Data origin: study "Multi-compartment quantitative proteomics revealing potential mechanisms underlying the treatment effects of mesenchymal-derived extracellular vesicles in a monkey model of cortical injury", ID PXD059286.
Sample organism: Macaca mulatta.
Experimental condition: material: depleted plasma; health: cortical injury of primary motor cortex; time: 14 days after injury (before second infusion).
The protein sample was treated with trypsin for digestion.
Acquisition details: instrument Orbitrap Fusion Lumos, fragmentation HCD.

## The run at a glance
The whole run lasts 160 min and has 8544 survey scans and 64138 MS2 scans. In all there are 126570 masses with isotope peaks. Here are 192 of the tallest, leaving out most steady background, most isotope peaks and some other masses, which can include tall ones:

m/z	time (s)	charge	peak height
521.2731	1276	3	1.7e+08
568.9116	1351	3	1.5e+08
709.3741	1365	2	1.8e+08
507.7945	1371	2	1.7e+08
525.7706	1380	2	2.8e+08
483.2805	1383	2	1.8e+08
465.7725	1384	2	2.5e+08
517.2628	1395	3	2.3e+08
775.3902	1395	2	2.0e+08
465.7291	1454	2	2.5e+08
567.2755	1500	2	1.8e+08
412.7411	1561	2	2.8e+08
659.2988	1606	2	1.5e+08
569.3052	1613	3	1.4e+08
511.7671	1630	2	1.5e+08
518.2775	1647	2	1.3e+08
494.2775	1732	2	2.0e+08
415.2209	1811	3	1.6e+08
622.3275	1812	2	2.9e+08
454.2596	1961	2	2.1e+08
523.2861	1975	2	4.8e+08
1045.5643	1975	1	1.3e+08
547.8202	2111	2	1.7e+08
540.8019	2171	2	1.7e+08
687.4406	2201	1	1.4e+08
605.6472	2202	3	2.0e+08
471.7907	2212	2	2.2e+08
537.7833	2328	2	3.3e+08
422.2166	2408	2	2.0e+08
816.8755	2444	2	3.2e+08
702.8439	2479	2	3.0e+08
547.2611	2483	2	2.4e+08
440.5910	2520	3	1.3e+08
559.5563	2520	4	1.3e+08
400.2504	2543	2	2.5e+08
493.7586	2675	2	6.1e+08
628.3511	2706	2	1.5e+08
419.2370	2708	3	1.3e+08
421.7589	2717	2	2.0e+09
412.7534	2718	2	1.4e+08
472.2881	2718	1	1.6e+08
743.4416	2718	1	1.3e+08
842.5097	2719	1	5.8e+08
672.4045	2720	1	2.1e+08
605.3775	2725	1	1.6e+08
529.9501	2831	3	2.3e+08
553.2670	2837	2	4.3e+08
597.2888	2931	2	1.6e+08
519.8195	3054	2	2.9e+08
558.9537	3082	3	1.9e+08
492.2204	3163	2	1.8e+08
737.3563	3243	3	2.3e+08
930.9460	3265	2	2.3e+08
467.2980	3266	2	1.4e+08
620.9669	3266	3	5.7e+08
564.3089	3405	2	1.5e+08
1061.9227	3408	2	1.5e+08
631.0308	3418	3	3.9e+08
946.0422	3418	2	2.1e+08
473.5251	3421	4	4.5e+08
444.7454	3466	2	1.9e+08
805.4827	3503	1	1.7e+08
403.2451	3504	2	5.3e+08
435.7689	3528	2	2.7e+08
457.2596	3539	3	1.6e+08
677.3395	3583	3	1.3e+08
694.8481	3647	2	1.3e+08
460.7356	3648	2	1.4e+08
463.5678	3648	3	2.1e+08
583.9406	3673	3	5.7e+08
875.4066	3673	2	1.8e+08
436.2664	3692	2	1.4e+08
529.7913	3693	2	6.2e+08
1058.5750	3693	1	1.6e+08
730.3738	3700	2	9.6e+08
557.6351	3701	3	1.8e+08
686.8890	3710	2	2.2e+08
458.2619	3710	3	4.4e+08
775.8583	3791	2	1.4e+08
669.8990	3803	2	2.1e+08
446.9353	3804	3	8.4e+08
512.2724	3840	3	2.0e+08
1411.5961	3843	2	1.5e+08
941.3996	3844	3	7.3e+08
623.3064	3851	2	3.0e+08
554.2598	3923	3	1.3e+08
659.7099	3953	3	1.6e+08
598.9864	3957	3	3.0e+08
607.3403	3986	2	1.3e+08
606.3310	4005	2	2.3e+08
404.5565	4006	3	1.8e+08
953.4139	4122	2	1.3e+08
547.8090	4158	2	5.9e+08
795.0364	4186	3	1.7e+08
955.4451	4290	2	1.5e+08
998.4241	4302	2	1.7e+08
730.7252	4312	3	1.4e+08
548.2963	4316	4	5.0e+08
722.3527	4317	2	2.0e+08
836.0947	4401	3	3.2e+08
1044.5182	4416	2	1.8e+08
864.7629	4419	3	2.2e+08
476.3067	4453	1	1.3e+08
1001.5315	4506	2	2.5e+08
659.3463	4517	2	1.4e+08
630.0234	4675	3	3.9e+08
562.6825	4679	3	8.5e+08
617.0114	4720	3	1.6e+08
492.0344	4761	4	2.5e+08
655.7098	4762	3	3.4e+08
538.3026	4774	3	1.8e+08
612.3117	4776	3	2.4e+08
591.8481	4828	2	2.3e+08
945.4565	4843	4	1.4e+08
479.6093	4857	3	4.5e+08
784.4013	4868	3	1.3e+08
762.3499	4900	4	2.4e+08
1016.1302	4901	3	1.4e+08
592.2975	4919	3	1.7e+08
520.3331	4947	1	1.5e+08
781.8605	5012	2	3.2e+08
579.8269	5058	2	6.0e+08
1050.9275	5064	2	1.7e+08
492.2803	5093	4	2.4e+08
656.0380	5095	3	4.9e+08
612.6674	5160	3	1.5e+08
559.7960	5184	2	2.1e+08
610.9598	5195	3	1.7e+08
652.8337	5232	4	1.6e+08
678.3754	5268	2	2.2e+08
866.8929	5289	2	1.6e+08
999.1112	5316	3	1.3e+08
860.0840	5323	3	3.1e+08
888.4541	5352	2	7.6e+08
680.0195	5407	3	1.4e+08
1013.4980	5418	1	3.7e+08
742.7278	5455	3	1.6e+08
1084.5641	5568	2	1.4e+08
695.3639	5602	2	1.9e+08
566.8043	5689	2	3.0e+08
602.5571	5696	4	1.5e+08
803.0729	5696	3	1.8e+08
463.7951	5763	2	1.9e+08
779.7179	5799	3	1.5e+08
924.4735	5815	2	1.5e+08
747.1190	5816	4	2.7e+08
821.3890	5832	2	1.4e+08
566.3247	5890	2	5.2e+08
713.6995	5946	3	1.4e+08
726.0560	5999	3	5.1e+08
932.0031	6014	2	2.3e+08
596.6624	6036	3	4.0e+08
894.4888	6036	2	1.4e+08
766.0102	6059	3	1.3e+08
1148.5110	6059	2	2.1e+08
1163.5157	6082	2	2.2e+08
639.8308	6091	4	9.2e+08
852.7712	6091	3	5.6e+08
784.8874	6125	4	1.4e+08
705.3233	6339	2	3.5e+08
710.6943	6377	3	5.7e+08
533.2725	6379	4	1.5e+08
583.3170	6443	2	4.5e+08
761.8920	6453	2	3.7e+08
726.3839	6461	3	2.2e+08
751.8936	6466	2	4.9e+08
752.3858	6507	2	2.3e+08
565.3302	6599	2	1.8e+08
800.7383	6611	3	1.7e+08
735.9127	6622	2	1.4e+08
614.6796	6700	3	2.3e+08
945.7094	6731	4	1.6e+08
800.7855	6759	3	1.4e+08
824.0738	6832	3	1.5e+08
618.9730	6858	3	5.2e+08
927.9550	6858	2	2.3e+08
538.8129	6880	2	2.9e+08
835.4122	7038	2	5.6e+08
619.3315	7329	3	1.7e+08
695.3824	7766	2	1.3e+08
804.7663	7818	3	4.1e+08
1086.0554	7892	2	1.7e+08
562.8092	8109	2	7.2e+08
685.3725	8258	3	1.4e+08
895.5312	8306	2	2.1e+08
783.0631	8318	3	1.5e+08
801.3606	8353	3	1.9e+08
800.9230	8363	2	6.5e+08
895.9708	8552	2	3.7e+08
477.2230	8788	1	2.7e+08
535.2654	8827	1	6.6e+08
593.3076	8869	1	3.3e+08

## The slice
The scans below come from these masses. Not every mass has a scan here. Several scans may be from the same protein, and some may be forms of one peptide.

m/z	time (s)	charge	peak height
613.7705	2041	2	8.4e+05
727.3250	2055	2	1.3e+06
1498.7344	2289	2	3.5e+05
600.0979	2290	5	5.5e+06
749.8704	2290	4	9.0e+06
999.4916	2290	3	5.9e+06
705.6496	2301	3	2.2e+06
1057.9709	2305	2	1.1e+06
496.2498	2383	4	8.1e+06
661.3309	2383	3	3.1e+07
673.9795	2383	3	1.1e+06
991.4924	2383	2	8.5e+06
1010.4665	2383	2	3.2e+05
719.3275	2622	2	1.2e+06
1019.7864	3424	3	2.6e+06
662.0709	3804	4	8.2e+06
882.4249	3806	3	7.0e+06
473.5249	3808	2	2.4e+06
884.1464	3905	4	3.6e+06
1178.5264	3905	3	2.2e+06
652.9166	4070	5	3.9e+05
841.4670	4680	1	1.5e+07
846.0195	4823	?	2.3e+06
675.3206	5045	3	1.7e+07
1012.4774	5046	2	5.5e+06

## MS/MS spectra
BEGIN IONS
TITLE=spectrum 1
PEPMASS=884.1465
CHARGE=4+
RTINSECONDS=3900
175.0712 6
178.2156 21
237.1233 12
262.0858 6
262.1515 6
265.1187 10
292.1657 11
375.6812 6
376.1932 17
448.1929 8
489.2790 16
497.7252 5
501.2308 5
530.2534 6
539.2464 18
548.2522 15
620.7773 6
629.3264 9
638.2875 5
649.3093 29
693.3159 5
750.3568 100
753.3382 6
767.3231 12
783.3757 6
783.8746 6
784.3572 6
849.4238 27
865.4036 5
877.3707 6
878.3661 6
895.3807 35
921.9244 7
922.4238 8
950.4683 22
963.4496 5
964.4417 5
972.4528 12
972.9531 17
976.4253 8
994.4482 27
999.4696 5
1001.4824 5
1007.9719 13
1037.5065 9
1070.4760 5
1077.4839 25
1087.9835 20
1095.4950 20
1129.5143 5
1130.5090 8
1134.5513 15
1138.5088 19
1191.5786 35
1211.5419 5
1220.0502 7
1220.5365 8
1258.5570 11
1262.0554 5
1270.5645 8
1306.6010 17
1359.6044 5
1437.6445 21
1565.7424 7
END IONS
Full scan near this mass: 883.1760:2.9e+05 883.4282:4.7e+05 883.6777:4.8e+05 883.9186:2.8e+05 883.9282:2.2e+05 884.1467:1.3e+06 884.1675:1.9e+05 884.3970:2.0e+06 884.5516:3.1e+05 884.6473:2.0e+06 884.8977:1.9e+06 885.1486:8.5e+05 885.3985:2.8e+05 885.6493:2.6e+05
Hits:
* DSYKSGEQVTYTC[Carbamidomethyl]ATNYKMDGPSTVTC[Carbamidomethyl]INSR	very strong
Peak labels:
y2+	262.15
y3+	376.19
y4+	489.28
y5+	649.31
y6+	750.36
y6++	375.68
y7+	849.42
y8+	950.47
y9+	1037.51
y10+	1134.55
y11+	1191.58
y12+	1306.60
y13+	1437.64
y14+	1565.74
y14++	783.38
y16++	921.92
y17++	972.45
y18++	1007.97
y19++	1087.98
y20++	1138.51
y21++	1220.05
y22++	1270.56
b7+	767.32
b8+	895.38
b8++	448.19
b9+	994.45
b9++	497.73
b10+	1095.50
b10++	548.25
b11+	1258.56
b12+	1359.60
y17-H2O++	963.45
y20-H2O++	1129.51
y22-NH3++	1262.06
b8-H2O+	877.37
b10-H2O+	1077.48
b10-H2O++	539.25
b11-H2O++	620.78
a2+	175.07
int. TY-CO	237.12
int. TC[Carbamidomethyl]	262.09
int. TY	265.12
int. YK	292.17
y14++ M+1	783.87
b8-H2O+ M+1	878.37
y16++ M+1	922.42
y17++ M+1	972.95

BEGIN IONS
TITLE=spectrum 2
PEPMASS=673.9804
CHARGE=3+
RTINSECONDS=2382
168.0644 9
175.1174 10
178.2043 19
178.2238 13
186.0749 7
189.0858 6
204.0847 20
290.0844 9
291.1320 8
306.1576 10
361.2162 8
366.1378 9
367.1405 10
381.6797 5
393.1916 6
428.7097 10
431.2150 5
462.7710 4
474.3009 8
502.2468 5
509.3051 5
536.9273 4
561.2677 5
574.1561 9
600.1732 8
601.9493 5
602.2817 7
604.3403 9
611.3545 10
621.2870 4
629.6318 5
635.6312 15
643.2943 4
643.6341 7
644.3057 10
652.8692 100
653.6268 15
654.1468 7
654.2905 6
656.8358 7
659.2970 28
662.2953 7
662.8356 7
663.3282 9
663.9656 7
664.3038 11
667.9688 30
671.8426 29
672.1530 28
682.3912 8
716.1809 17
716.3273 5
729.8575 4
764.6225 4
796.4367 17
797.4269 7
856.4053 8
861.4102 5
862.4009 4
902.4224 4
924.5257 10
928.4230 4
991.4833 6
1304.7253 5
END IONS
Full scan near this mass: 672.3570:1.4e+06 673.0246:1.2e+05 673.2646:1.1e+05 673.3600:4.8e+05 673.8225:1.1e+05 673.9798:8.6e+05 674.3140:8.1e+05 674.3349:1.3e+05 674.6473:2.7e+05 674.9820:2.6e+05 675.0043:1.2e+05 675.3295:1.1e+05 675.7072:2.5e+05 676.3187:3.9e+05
Hits:
* DTSC[Carbamidomethyl]VDPPSVKNAHIVSR + a calcium ion in place of two protons (+37.947 Da) (site open)	strong
Peak labels:
y1+	175.12
y3+	361.22
y4+	474.30
y5+	611.35
y6+	682.39
y7+	796.44
y8+	924.53
y8++	462.77
y11++	604.34
y12+	1304.73
y12++	652.87
y16++	902.42
y16+++	601.95
y17+++	635.63
b6+	716.18
a2+	189.09
p-H2O+++	667.97
int. PPSVK	509.31
y16+++ M+1	602.28

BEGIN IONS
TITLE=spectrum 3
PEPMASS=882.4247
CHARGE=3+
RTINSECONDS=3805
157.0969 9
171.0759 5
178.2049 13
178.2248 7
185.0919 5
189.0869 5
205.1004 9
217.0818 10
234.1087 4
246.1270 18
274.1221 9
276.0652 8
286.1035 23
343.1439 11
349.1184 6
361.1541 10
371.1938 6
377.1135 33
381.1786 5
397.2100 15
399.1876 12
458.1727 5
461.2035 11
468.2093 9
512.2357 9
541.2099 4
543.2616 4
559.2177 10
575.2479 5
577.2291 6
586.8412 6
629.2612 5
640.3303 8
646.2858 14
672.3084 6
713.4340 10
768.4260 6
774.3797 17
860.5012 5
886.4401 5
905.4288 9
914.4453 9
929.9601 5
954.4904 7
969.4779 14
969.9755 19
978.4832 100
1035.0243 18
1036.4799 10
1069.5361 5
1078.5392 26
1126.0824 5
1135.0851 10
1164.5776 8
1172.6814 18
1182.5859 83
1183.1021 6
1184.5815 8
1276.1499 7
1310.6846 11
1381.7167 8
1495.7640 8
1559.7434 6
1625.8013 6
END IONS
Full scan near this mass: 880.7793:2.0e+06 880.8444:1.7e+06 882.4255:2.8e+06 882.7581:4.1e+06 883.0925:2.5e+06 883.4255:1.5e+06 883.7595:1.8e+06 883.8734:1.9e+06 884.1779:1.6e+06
Hits:
* TDC[Carbamidomethyl]LSLPSFENAKPMGEKKDSYK	very strong
Peak labels:
y3+	397.21
y4+	512.24
y5+	640.33
y6+	768.43
y8+	954.49
y10+	1182.59
y11+	1310.68
y12+	1381.72
y13+	1495.76
y15++	886.44
y16++	929.96
y17++	978.48
y18++	1035.02
y19++	1078.54
y20++	1135.09
b2+	217.08
b3+	377.11
b5+	577.23
y10-H2O+	1164.58
y17-H2O++	969.48
y17-NH3++	969.98
y19-H2O++	1069.54
y20-H2O++	1126.08
b5-H2O+	559.22
b6-H2O+	672.31
a2+	189.09
a3+	349.12
int. PS-CO	157.10
int. PS	185.09
int. C[Carbamidomethyl]L-CO	246.13
int. C[Carbamidomethyl]L	274.12
int. DC[Carbamidomethyl]	276.07
int. C[Carbamidomethyl]LS-H2O	343.14
int. C[Carbamidomethyl]LS	361.15
int. PSFE	461.20
int. PMGEK	543.26
int. PSFEN	575.25
int. PSFENA	646.29

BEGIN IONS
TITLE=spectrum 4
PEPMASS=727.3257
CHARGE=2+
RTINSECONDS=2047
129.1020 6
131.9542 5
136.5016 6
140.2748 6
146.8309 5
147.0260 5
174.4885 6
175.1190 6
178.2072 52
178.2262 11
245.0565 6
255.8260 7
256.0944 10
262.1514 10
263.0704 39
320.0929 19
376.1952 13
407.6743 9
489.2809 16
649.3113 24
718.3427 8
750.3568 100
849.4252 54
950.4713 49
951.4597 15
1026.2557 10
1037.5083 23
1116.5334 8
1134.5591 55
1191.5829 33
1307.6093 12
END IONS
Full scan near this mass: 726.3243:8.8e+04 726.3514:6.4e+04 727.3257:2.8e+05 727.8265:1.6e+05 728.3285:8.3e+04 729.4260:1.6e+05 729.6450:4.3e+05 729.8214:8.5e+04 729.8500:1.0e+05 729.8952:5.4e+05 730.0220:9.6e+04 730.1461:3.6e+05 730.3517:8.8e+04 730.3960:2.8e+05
Against scan 1, the neutral mass is about 2079.92 Da lighter. Recurring here: scan 1's y4+, y5+, y6+, y7+, y8+, y9+, y10+ and y11+.
Hits:
* M[Oxidation]DGPSTVTC[Carbamidomethyl]INSR	very strong
Peak labels:
y1+	175.12
y2+	262.15
y3+	376.20
y4+	489.28
y5+	649.31
y6+	750.36
y7+	849.43
y8+	950.47
y9+	1037.51
y10+	1134.56
y11+	1191.58
b2+	263.07
b3+	320.09
b2-H2O+	245.06
b3-CH4SO+	256.09

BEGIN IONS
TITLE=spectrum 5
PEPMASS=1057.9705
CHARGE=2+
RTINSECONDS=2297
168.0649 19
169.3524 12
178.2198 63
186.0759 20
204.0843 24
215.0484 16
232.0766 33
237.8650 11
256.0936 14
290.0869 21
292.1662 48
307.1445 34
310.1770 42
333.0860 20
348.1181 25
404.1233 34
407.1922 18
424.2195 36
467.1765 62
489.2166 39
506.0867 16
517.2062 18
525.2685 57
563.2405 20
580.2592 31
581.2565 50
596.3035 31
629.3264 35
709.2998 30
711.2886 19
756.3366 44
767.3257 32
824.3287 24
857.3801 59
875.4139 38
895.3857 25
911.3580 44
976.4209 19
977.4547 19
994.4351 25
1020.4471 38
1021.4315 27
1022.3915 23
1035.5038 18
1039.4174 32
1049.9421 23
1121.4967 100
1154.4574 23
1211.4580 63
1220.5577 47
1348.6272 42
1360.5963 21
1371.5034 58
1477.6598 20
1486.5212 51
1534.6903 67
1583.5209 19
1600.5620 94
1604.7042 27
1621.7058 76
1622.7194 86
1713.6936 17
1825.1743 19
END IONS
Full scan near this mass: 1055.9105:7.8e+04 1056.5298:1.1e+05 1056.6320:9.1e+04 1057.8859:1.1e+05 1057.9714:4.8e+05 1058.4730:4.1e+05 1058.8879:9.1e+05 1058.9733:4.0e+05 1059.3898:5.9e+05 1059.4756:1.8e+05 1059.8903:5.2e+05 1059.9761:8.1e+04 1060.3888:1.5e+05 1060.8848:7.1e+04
Relative to scan 1, this peptide measures about 1418.63 Da lighter. Shared peaks include scan 1's b7+, b8+ and b9+.
Hits:
* DSYKSGEQVTYTC[Carbamidomethyl]ATNYK	very strong
Peak labels:
y2+	310.18
y3+	424.22
y4+	525.27
y5+	596.30
y6+	756.34
y7+	857.38
y8+	1020.45
y9+	1121.50
y10+	1220.56
y11+	1348.63
y12+	1477.66
y13+	1534.69
y14+	1621.71
y15++	875.41
b5+	581.26
b7+	767.33
b8+	895.39
b9+	994.44
y2-H2O+	292.17
y3-NH3+	407.19
y14-NH3+	1604.70
b3-H2O+	348.12
b5-H2O+	563.24
b9-H2O+	976.42
b9-NH3++	489.22
y14+ M+1	1622.72
Looks chimeric with: AC[Carbamidomethyl]DGINDC[Carbamidomethyl]GDQSDELC[Carbamidomethyl]C[Carbamidomethyl]K (2+), giving b2+ 232.08, y2+ 307.14, b4+ 404.12, y3+ 467.18, b5+ 517.21, y4+ 580.26, y5+ 709.30, y6+ 824.33, y7+ 911.36, y8+ 1039.42, y11+ 1371.50, y12+ 1486.52, y13+ 1600.56

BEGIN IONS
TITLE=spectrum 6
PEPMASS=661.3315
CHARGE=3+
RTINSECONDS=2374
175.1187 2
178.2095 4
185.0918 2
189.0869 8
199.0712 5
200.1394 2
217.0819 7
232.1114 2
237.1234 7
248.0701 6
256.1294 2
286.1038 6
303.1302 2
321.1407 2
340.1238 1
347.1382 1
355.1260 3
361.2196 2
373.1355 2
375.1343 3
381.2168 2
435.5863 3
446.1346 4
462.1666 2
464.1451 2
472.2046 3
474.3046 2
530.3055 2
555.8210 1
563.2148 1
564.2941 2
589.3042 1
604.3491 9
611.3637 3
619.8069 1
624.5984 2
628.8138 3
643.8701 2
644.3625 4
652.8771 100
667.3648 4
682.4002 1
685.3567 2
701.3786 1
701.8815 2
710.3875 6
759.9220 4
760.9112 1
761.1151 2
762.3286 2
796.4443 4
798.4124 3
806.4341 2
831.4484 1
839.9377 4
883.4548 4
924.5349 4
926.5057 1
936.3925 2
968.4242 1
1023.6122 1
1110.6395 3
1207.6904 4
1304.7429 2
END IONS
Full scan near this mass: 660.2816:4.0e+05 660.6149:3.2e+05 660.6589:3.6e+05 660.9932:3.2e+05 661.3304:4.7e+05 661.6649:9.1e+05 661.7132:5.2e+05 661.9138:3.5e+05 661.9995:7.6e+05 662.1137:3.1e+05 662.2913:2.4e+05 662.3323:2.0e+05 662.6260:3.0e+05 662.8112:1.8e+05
Against scan 2, this peptide measures about 37.95 Da lighter. Shared peaks include that scan's y4+, y5+, y6+, y7+, y8+, y11++, y12+ and y12++. Moved by the same mass, divided by the ion's charge: that scan's y16++ to 883.45, y16+++ to 589.30.
Hits:
* DTSC[Carbamidomethyl]VDPPSVKNAHIVSR	very strong
Peak labels:
y1+	175.12
y3+	361.22
y4+	474.30
y5+	611.36
y6+	682.40
y7+	796.44
y8+	924.53
y9+	1023.61
y10+	1110.64
y10++	555.82
y11+	1207.69
y11++	604.35
y12+	1304.74
y12++	652.88
y13++	710.39
y14++	759.92
y15++	839.94
y16++	883.45
y16+++	589.30
b2+	217.08
b4+	464.15
b5+	563.21
y12-H2O++	643.87
y12-NH3++	644.36
y13-H2O++	701.38
y13-NH3++	701.88
b2-H2O+	199.07
b3-H2O+	286.10
b4-H2O+	446.13
a2+	189.09
int. PS	185.09
int. SC[Carbamidomethyl]	248.07
int. SC[Carbamidomethyl]V	347.14
int. C[Carbamidomethyl]VD	375.13
int. SC[Carbamidomethyl]VD	462.17

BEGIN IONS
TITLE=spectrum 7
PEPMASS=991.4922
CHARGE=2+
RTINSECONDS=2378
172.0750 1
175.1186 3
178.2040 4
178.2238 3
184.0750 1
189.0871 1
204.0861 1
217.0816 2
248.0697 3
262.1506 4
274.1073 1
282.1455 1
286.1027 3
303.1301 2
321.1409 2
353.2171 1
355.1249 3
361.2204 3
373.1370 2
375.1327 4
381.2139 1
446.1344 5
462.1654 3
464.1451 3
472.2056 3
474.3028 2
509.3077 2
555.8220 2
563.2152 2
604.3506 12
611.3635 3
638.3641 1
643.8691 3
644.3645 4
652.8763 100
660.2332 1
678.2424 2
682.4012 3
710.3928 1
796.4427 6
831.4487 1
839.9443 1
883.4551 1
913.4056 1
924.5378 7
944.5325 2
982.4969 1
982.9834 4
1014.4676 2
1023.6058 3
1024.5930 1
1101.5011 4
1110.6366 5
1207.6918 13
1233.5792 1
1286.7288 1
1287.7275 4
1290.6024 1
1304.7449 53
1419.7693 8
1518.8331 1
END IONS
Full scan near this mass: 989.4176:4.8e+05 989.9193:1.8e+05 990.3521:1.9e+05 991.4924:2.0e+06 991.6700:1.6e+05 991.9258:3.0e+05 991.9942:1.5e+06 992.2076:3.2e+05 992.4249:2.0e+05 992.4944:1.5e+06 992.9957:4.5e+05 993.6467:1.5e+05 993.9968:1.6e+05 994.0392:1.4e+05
Same neutral mass as scan 6, at another charge and at about the same time. Recurring here: scan 6's y10++, y11+, y11++, y12+, y12++, y13++, y15++ and y16++.
Hits:
* DTSC[Carbamidomethyl]VDPPSVKNAHIVSR	very strong
Peak labels:
y1+	175.12
y2+	262.15
y3+	361.22
y4+	474.30
y5+	611.36
y6+	682.40
y7+	796.44
y8+	924.54
y9+	1023.61
y10+	1110.64
y10++	555.82
y11+	1207.69
y11++	604.35
y12+	1304.74
y12++	652.88
y13+	1419.77
y13++	710.39
y14+	1518.83
y15++	839.94
y16++	883.46
b2+	217.08
b4+	464.15
b5+	563.22
b6+	678.24
y12-H2O+	1286.73
y12-NH3+	1287.73
y12-H2O++	643.87
y12-NH3++	644.36
b3-H2O+	286.10
b4-H2O+	446.13
b6-H2O+	660.23
a2+	189.09
p-H2O++	982.50
p-NH3++	982.98
int. SC[Carbamidomethyl]	248.07
int. PPS	282.15
int. C[Carbamidomethyl]VD	375.13
int. PPSV	381.21
int. SC[Carbamidomethyl]VD	462.17
int. PPSVK	509.31

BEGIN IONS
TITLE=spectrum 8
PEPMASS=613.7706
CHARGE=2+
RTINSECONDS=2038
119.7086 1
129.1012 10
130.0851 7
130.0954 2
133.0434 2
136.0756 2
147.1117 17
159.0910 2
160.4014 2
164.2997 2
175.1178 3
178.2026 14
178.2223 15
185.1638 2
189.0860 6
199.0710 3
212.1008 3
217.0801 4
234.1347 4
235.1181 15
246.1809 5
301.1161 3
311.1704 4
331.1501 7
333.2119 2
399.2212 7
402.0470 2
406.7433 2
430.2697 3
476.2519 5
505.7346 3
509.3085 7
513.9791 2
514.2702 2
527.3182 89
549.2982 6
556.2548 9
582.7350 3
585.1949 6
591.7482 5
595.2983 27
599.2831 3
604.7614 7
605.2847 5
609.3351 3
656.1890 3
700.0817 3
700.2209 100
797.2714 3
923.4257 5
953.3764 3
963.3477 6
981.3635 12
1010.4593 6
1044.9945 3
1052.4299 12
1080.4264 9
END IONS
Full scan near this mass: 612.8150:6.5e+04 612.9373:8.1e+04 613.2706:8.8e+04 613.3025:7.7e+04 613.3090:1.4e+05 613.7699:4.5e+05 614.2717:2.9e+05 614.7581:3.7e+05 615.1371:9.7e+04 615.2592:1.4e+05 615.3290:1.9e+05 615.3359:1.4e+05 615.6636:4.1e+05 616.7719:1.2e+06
Hits:
* DTSC[Carbamidomethyl]VDPPSVK with a sodium ion in place of a proton (+21.982 Da) (unlocalised)	strong
Peak labels:
y1+	147.11
y2+	246.18
y3+	333.21
y4+	430.27
y5+	527.32
y8+	923.43
y9+	1010.46
y9++	505.73
y10++	556.25
b2+	217.08
b6+	700.22
b7+	797.27
b9+	981.36
b10+	1080.43
y1-H2O+	129.10
y1-NH3+	130.09
y5-H2O+	509.31
b2-H2O+	199.07
b9-H2O+	963.35
a2+	189.09
a10+	1052.43
p-H2O++	604.76
Imm-C(cam)	133.04

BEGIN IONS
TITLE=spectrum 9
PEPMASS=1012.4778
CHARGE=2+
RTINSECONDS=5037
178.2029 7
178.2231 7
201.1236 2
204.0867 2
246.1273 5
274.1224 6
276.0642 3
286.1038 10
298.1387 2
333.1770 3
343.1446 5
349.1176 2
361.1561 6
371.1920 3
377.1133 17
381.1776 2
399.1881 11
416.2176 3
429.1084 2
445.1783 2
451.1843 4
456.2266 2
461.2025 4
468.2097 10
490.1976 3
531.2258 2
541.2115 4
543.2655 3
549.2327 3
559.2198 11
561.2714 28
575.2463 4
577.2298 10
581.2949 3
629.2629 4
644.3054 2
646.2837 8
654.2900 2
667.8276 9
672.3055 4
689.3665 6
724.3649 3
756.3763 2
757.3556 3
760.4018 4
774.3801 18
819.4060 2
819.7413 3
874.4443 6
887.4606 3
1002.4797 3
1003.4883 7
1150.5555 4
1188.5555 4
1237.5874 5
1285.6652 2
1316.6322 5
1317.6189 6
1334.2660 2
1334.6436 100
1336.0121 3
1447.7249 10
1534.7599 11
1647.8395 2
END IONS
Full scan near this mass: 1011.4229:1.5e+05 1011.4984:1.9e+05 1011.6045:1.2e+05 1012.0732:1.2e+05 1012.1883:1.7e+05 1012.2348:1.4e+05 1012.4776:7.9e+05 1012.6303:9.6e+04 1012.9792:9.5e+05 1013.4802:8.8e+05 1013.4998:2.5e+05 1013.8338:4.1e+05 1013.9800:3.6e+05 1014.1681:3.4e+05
Against scan 3, this peptide measures about 621.31 Da lighter. Shared peaks include that scan's b3+ and b5+. Shifted by that mass: scan 3's y8+ to 333.18 (y3+ here), y10+ to 561.27 (y5+ here), y11+ to 689.37 (y6+ here), y12+ to 760.40 (y7+ here), y13+ to 874.44 (y8+ here).
Hits:
* TDC[Carbamidomethyl]LSLPSFENAKPMGEK	very strong
Peak labels:
y3+	333.18
y5+	561.27
y6+	689.37
y7+	760.40
y8+	874.44
y9+	1003.49
y10+	1150.56
y11+	1237.59
y12+	1334.64
y12++	667.83
y13+	1447.72
y13++	724.36
y14+	1534.76
y15+	1647.84
b3+	377.11
b4+	490.20
b5+	577.23
y5-H2O+	543.27
y12-H2O+	1316.63
y12-NH3+	1317.62
b5-H2O+	559.22
b6-H2O+	672.31
a3+	349.12
a5+	549.23
int. LS	201.12
int. C[Carbamidomethyl]L-CO	246.13
int. C[Carbamidomethyl]L	274.12
int. DC[Carbamidomethyl]	276.06
int. C[Carbamidomethyl]LS-H2O	343.14
int. C[Carbamidomethyl]LS	361.16
int. PSFE	461.20
int. PSFEN	575.25
int. PSFENA	646.28

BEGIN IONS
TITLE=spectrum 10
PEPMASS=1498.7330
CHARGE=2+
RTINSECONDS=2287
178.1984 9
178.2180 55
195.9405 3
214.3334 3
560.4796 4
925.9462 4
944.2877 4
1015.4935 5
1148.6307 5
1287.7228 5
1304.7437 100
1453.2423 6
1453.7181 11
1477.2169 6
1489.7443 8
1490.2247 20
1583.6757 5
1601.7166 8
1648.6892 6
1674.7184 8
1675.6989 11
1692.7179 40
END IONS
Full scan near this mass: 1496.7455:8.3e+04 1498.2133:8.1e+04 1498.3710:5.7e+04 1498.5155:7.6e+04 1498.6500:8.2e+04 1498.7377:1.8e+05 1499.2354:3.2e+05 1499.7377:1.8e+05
Hits:
* WTGRPTC[Carbamidomethyl]RDTSC[Carbamidomethyl]VDPPSVKNAHIVSR	weak
Peak labels:
y12+	1304.74
b8+	1015.49
b14+	1692.72
y12-NH3+	1287.72
b14-H2O+	1674.72
b14-NH3+	1675.70
p-H2O++	1489.74
p-NH3++	1490.22

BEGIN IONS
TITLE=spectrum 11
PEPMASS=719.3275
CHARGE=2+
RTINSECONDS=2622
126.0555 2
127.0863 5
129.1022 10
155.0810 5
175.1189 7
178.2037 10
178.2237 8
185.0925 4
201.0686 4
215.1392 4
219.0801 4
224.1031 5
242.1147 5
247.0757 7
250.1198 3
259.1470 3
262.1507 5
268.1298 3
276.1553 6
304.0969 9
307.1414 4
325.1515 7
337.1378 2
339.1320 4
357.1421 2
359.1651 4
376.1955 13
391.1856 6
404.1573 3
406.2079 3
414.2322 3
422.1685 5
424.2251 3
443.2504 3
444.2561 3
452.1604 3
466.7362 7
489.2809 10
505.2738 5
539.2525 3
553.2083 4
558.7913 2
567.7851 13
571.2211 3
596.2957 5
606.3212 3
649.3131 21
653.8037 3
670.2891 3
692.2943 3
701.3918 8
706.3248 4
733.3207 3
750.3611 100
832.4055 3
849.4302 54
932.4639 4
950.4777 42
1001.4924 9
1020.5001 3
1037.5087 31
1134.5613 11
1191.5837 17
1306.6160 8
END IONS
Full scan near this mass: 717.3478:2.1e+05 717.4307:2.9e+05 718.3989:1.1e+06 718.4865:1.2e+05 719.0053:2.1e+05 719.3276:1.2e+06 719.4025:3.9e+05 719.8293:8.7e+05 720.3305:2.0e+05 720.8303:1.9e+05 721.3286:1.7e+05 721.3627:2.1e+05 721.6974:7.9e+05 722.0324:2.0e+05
Against scan 4, this peptide measures about 16.00 Da lighter. Shared peaks include that scan's y4+, y5+, y6+, y7+, y8+, y9+, y10+ and y11+. Shifted by that mass: that scan's b2+ to 247.08, b3+ to 304.10.
Hits:
* MDGPSTVTC[Carbamidomethyl]INSR	very strong
Peak labels:
y1+	175.12
y2+	262.15
y3+	376.20
y4+	489.28
y5+	649.31
y6+	750.36
y7+	849.43
y8+	950.48
y9+	1037.51
y10+	1134.56
y10++	567.79
y11+	1191.58
y11++	596.30
y12+	1306.62
y12++	653.80
b2+	247.08
b3+	304.10
y3-NH3+	359.17
y7-NH3+	832.41
y8-H2O+	932.46
y8-H2O++	466.74
b6-H2O+	571.22
b7-H2O+	670.29
a2+	219.08
int. GP-CO	127.09
int. GP	155.08
int. PS	185.09
int. GPS-H2O	224.10
int. GPS	242.11
int. DGPS	357.14

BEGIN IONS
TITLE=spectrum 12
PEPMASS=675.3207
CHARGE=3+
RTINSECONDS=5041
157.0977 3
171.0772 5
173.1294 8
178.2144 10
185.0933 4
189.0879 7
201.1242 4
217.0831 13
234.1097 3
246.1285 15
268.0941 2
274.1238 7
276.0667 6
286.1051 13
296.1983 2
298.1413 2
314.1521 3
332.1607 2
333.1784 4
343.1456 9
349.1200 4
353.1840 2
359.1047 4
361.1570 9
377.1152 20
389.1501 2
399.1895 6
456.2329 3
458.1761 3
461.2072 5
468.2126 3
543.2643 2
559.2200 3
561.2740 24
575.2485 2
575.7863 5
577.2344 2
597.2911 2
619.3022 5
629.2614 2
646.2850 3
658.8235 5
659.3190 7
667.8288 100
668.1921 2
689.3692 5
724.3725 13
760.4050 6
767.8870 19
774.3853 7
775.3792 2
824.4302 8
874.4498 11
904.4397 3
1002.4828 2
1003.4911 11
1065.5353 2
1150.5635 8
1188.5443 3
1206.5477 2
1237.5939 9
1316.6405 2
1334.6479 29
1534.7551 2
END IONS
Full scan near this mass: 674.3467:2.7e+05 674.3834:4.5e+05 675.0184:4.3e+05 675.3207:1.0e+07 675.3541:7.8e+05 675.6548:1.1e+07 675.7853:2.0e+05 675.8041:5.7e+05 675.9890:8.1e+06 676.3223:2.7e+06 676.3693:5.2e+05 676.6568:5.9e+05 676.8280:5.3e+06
Same neutral mass as scan 9, at another charge and at about the same time. The peaks in common include that scan's y8+, y9+, y10+, y11+, y12+, y12++, y13++ and y14+.
Hits:
* TDC[Carbamidomethyl]LSLPSFENAKPMGEK	very strong
Peak labels:
y3+	333.18
y5+	561.27
y6+	689.37
y7+	760.41
y8+	874.45
y9+	1003.49
y10+	1150.56
y10++	575.79
y11+	1237.59
y11++	619.30
y12+	1334.65
y12++	667.83
y13++	724.37
y14+	1534.76
y14++	767.89
y15++	824.43
y16++	904.44
b2+	217.08
b3+	377.12
b5+	577.23
y5-H2O+	543.26
y12-H2O+	1316.64
y12-H2O++	658.82
y12-NH3++	659.32
b3-H2O+	359.10
b5-H2O+	559.22
a2+	189.09
a3+	349.12
int. PS-CO	157.10
int. LS-CO	173.13
int. PS	185.09
int. LS	201.12
int. C[Carbamidomethyl]L-CO	246.13
int. C[Carbamidomethyl]L	274.12
int. DC[Carbamidomethyl]	276.07
int. PSF-H2O	314.15
int. PSF	332.16
int. C[Carbamidomethyl]LS-H2O	343.15
int. C[Carbamidomethyl]LS	361.16
int. DC[Carbamidomethyl]L	389.15
int. PSFE	461.21
int. PSFEN	575.25
int. PSFENA	646.29

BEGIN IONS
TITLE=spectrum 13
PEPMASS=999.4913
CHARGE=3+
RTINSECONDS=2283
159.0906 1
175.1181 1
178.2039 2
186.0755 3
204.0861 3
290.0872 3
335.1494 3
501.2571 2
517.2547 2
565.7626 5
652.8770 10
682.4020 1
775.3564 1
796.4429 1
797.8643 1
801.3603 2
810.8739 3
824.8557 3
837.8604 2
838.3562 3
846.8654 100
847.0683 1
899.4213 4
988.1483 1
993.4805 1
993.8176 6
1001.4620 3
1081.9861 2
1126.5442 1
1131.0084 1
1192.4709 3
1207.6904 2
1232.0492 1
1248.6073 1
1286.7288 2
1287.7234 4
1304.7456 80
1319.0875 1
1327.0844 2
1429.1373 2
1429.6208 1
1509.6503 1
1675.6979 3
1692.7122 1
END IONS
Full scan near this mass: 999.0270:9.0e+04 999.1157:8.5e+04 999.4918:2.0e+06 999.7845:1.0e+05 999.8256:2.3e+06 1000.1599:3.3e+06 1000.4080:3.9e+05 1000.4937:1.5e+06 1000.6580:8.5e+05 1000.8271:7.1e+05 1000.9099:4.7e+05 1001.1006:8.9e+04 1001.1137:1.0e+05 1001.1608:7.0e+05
Relative to scan 6, this peptide measures about 1014.48 Da heavier. The peaks in common include scan 6's y1+, y6+, y7+, y11+, y12+ and y12++.
Hits:
* WTGRPTC[Carbamidomethyl]RDTSC[Carbamidomethyl]VDPPSVKNAHIVSR	strong
Peak labels:
y1+	175.12
y6+	682.40
y7+	796.44
y11+	1207.69
y12+	1304.75
y12++	652.88
y22++	1248.61
b4+	501.26
b9++	565.76
b14+	1692.71
b14++	846.87
y12-H2O+	1286.73
y12-NH3+	1287.72
b14-NH3+	1675.70
b14-H2O++	837.86
b14-NH3++	838.36
p-H2O+++	993.48
p-NH3+++	993.82
Imm-W	159.09

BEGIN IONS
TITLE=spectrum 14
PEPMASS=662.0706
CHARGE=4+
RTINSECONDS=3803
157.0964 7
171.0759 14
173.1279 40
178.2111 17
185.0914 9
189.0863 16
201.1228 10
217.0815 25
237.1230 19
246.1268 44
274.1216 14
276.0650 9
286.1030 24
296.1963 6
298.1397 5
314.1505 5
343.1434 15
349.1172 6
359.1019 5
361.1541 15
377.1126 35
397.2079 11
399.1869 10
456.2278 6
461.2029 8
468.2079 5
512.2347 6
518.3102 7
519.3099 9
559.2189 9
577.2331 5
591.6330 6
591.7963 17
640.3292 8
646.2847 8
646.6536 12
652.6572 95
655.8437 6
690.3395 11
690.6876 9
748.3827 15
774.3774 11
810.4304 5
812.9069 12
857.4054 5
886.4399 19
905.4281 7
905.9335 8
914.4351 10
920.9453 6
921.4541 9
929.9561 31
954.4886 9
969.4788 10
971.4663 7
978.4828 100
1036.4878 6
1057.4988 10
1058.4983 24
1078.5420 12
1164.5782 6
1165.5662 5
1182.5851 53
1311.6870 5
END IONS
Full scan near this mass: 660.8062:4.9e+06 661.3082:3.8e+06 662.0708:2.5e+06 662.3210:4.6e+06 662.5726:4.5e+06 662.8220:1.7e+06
The same neutral mass as scan 3, in a different charge state and at about the same time. Recurring here: that scan's y4+, y5+, y8+, y10+, y15++, y16++, y17++ and y19++.
Hits:
* TDC[Carbamidomethyl]LSLPSFENAKPMGEKKDSYK	very strong
Peak labels:
y3+	397.21
y4+	512.23
y5+	640.33
y8+	954.49
y10+	1182.59
y10++	591.80
y11++	655.84
y13++	748.38
y14++	812.91
y15++	886.44
y16++	929.96
y17++	978.48
y17+++	652.66
y19++	1078.54
b2+	217.08
b3+	377.11
b5+	577.23
y10-H2O+	1164.58
y10-NH3+	1165.57
y16-H2O++	920.95
y17-H2O++	969.48
b3-H2O+	359.10
b5-H2O+	559.22
a2+	189.09
a3+	349.12
int. PS-CO	157.10
int. LS-CO	173.13
int. PS	185.09
int. LS	201.12
int. C[Carbamidomethyl]L-CO	246.13
int. C[Carbamidomethyl]L	274.12
int. DC[Carbamidomethyl]	276.07
int. C[Carbamidomethyl]LS-H2O	343.14
int. C[Carbamidomethyl]LS	361.15
int. PSFE	461.20
int. PSFENA	646.28
y16-H2O++ M+1	921.45

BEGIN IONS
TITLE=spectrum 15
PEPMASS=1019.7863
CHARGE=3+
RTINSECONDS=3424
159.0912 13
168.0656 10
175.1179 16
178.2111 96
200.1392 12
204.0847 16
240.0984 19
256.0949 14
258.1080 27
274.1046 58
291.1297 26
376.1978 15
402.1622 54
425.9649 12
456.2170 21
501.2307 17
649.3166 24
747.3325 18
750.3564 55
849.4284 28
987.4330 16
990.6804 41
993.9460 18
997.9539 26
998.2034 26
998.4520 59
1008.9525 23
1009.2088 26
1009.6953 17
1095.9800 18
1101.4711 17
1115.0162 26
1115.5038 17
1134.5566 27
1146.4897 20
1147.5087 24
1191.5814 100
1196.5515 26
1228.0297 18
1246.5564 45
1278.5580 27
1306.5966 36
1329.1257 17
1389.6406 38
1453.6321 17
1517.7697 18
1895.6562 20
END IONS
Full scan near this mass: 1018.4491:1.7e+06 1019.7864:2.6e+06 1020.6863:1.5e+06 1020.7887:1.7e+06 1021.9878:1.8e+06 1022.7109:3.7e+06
Hits:
* SGEQVTYTC[Carbamidomethyl]ATNYKM[Oxidation]DGPSTVTC[Carbamidomethyl]INSR as its M+1 isotope	very strong
Peak labels:
y1+	175.12
y3+	376.20
y5+	649.32
y6+	750.36
y7+	849.43
y10+	1134.56
y11+	1191.58
y12+	1306.60
y13+	1453.63
y19++	1095.98
y20++	1146.49
y21++	1228.03
y22++	1278.56
b3+	274.10
b4+	402.16
b5+	501.23
y13-CH4SO+	1389.64
y22-CH4SO++	1246.56
b3-H2O+	256.09
b7-H2O+	747.33
int. EQ-H2O	240.10
int. EQ	258.11

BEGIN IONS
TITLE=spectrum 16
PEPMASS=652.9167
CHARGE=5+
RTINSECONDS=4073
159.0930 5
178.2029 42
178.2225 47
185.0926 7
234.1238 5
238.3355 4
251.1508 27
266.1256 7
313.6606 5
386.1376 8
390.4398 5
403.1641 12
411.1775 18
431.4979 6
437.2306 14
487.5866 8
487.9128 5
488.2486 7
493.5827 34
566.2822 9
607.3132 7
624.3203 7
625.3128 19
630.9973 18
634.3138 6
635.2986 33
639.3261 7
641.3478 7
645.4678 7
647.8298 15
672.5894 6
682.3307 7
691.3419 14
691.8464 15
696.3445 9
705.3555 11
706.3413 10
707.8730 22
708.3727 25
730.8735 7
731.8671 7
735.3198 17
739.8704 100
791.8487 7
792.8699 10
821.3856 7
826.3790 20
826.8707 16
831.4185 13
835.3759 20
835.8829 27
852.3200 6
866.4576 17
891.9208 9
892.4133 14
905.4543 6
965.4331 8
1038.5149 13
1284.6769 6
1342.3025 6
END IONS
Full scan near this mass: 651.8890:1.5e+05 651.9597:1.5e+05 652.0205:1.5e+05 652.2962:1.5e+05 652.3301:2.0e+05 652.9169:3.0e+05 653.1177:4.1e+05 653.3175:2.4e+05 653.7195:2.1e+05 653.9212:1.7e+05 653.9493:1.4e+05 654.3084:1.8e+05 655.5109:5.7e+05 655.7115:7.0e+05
Hits:
* WSHPPSC[Carbamidomethyl]IKTDC[Carbamidomethyl]LSLPSFENAKPM[Oxidation]GEKK	strong
Peak labels:
y6+	705.36
y11++	647.83
y12++	691.34
y13++	739.87
y13+++	493.58
b3+	411.18
b8+	965.43
b12++	735.32
b14++	835.38
b15++	891.92
y12-H2O++	682.33
y13-CH4SO++	707.87
y13-H2O++	730.87
y15-NH3++	831.42
b14-H2O++	826.38
b14-NH3++	826.87
Imm-W	159.09
y12++ M+1	691.85
y13-CH4SO++ M+1	708.37
b14++ M+1	835.88

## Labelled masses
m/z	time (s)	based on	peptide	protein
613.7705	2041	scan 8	DTSC[Carbamidomethyl]VDPPSVK plus a sodium ion in place of a proton (+21.982 Da), site not determined	CFH
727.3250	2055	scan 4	M[Oxidation]DGPSTVTC[Carbamidomethyl]INSR	CFH
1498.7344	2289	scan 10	WTGRPTC[Carbamidomethyl]RDTSC[Carbamidomethyl]VDPPSVKNAHIVSR (uncertain)	CFH, if the peptide is right
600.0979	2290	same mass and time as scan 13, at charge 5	WTGRPTC[Carbamidomethyl]RDTSC[Carbamidomethyl]VDPPSVKNAHIVSR	CFH
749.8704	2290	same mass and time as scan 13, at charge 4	WTGRPTC[Carbamidomethyl]RDTSC[Carbamidomethyl]VDPPSVKNAHIVSR	CFH
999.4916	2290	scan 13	WTGRPTC[Carbamidomethyl]RDTSC[Carbamidomethyl]VDPPSVKNAHIVSR	CFH
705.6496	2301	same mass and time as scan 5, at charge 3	DSYKSGEQVTYTC[Carbamidomethyl]ATNYK	CFH
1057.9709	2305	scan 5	DSYKSGEQVTYTC[Carbamidomethyl]ATNYK	CFH
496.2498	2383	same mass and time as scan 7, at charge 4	DTSC[Carbamidomethyl]VDPPSVKNAHIVSR	CFH
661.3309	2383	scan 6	DTSC[Carbamidomethyl]VDPPSVKNAHIVSR	CFH
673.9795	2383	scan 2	DTSC[Carbamidomethyl]VDPPSVKNAHIVSR and a calcium ion in place of two protons (+37.947 Da), position not fixed by the fragments	CFH
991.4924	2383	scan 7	DTSC[Carbamidomethyl]VDPPSVKNAHIVSR	CFH
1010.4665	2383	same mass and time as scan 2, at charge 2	DTSC[Carbamidomethyl]VDPPSVKNAHIVSR + a calcium ion in place of two protons (+37.947 Da) (site open)	CFH
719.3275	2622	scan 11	MDGPSTVTC[Carbamidomethyl]INSR	CFH
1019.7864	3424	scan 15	SGEQVTYTC[Carbamidomethyl]ATNYKM[Oxidation]DGPSTVTC[Carbamidomethyl]INSR as its M+1 isotope	CFH
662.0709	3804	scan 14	TDC[Carbamidomethyl]LSLPSFENAKPMGEKKDSYK	CFH
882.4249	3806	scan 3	TDC[Carbamidomethyl]LSLPSFENAKPMGEKKDSYK	CFH
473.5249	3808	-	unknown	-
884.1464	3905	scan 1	DSYKSGEQVTYTC[Carbamidomethyl]ATNYKMDGPSTVTC[Carbamidomethyl]INSR	CFH
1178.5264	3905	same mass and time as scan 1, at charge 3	DSYKSGEQVTYTC[Carbamidomethyl]ATNYKMDGPSTVTC[Carbamidomethyl]INSR	CFH
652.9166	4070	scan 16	WSHPPSC[Carbamidomethyl]IKTDC[Carbamidomethyl]LSLPSFENAKPM[Oxidation]GEKK	CFH
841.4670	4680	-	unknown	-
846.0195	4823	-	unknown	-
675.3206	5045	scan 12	TDC[Carbamidomethyl]LSLPSFENAKPMGEK	CFH
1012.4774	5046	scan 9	TDC[Carbamidomethyl]LSLPSFENAKPMGEK	CFH

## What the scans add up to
- Scans 1, 2, 3, 4, 5, 6, 7, 8, 9, 11, 12, 13, 14, 15 and 16: 10 peptides of Complement factor H (CFH, H9H3P6). These scans cover residues 978-1062 of its 1235 residues. Scan 10 may belong here too.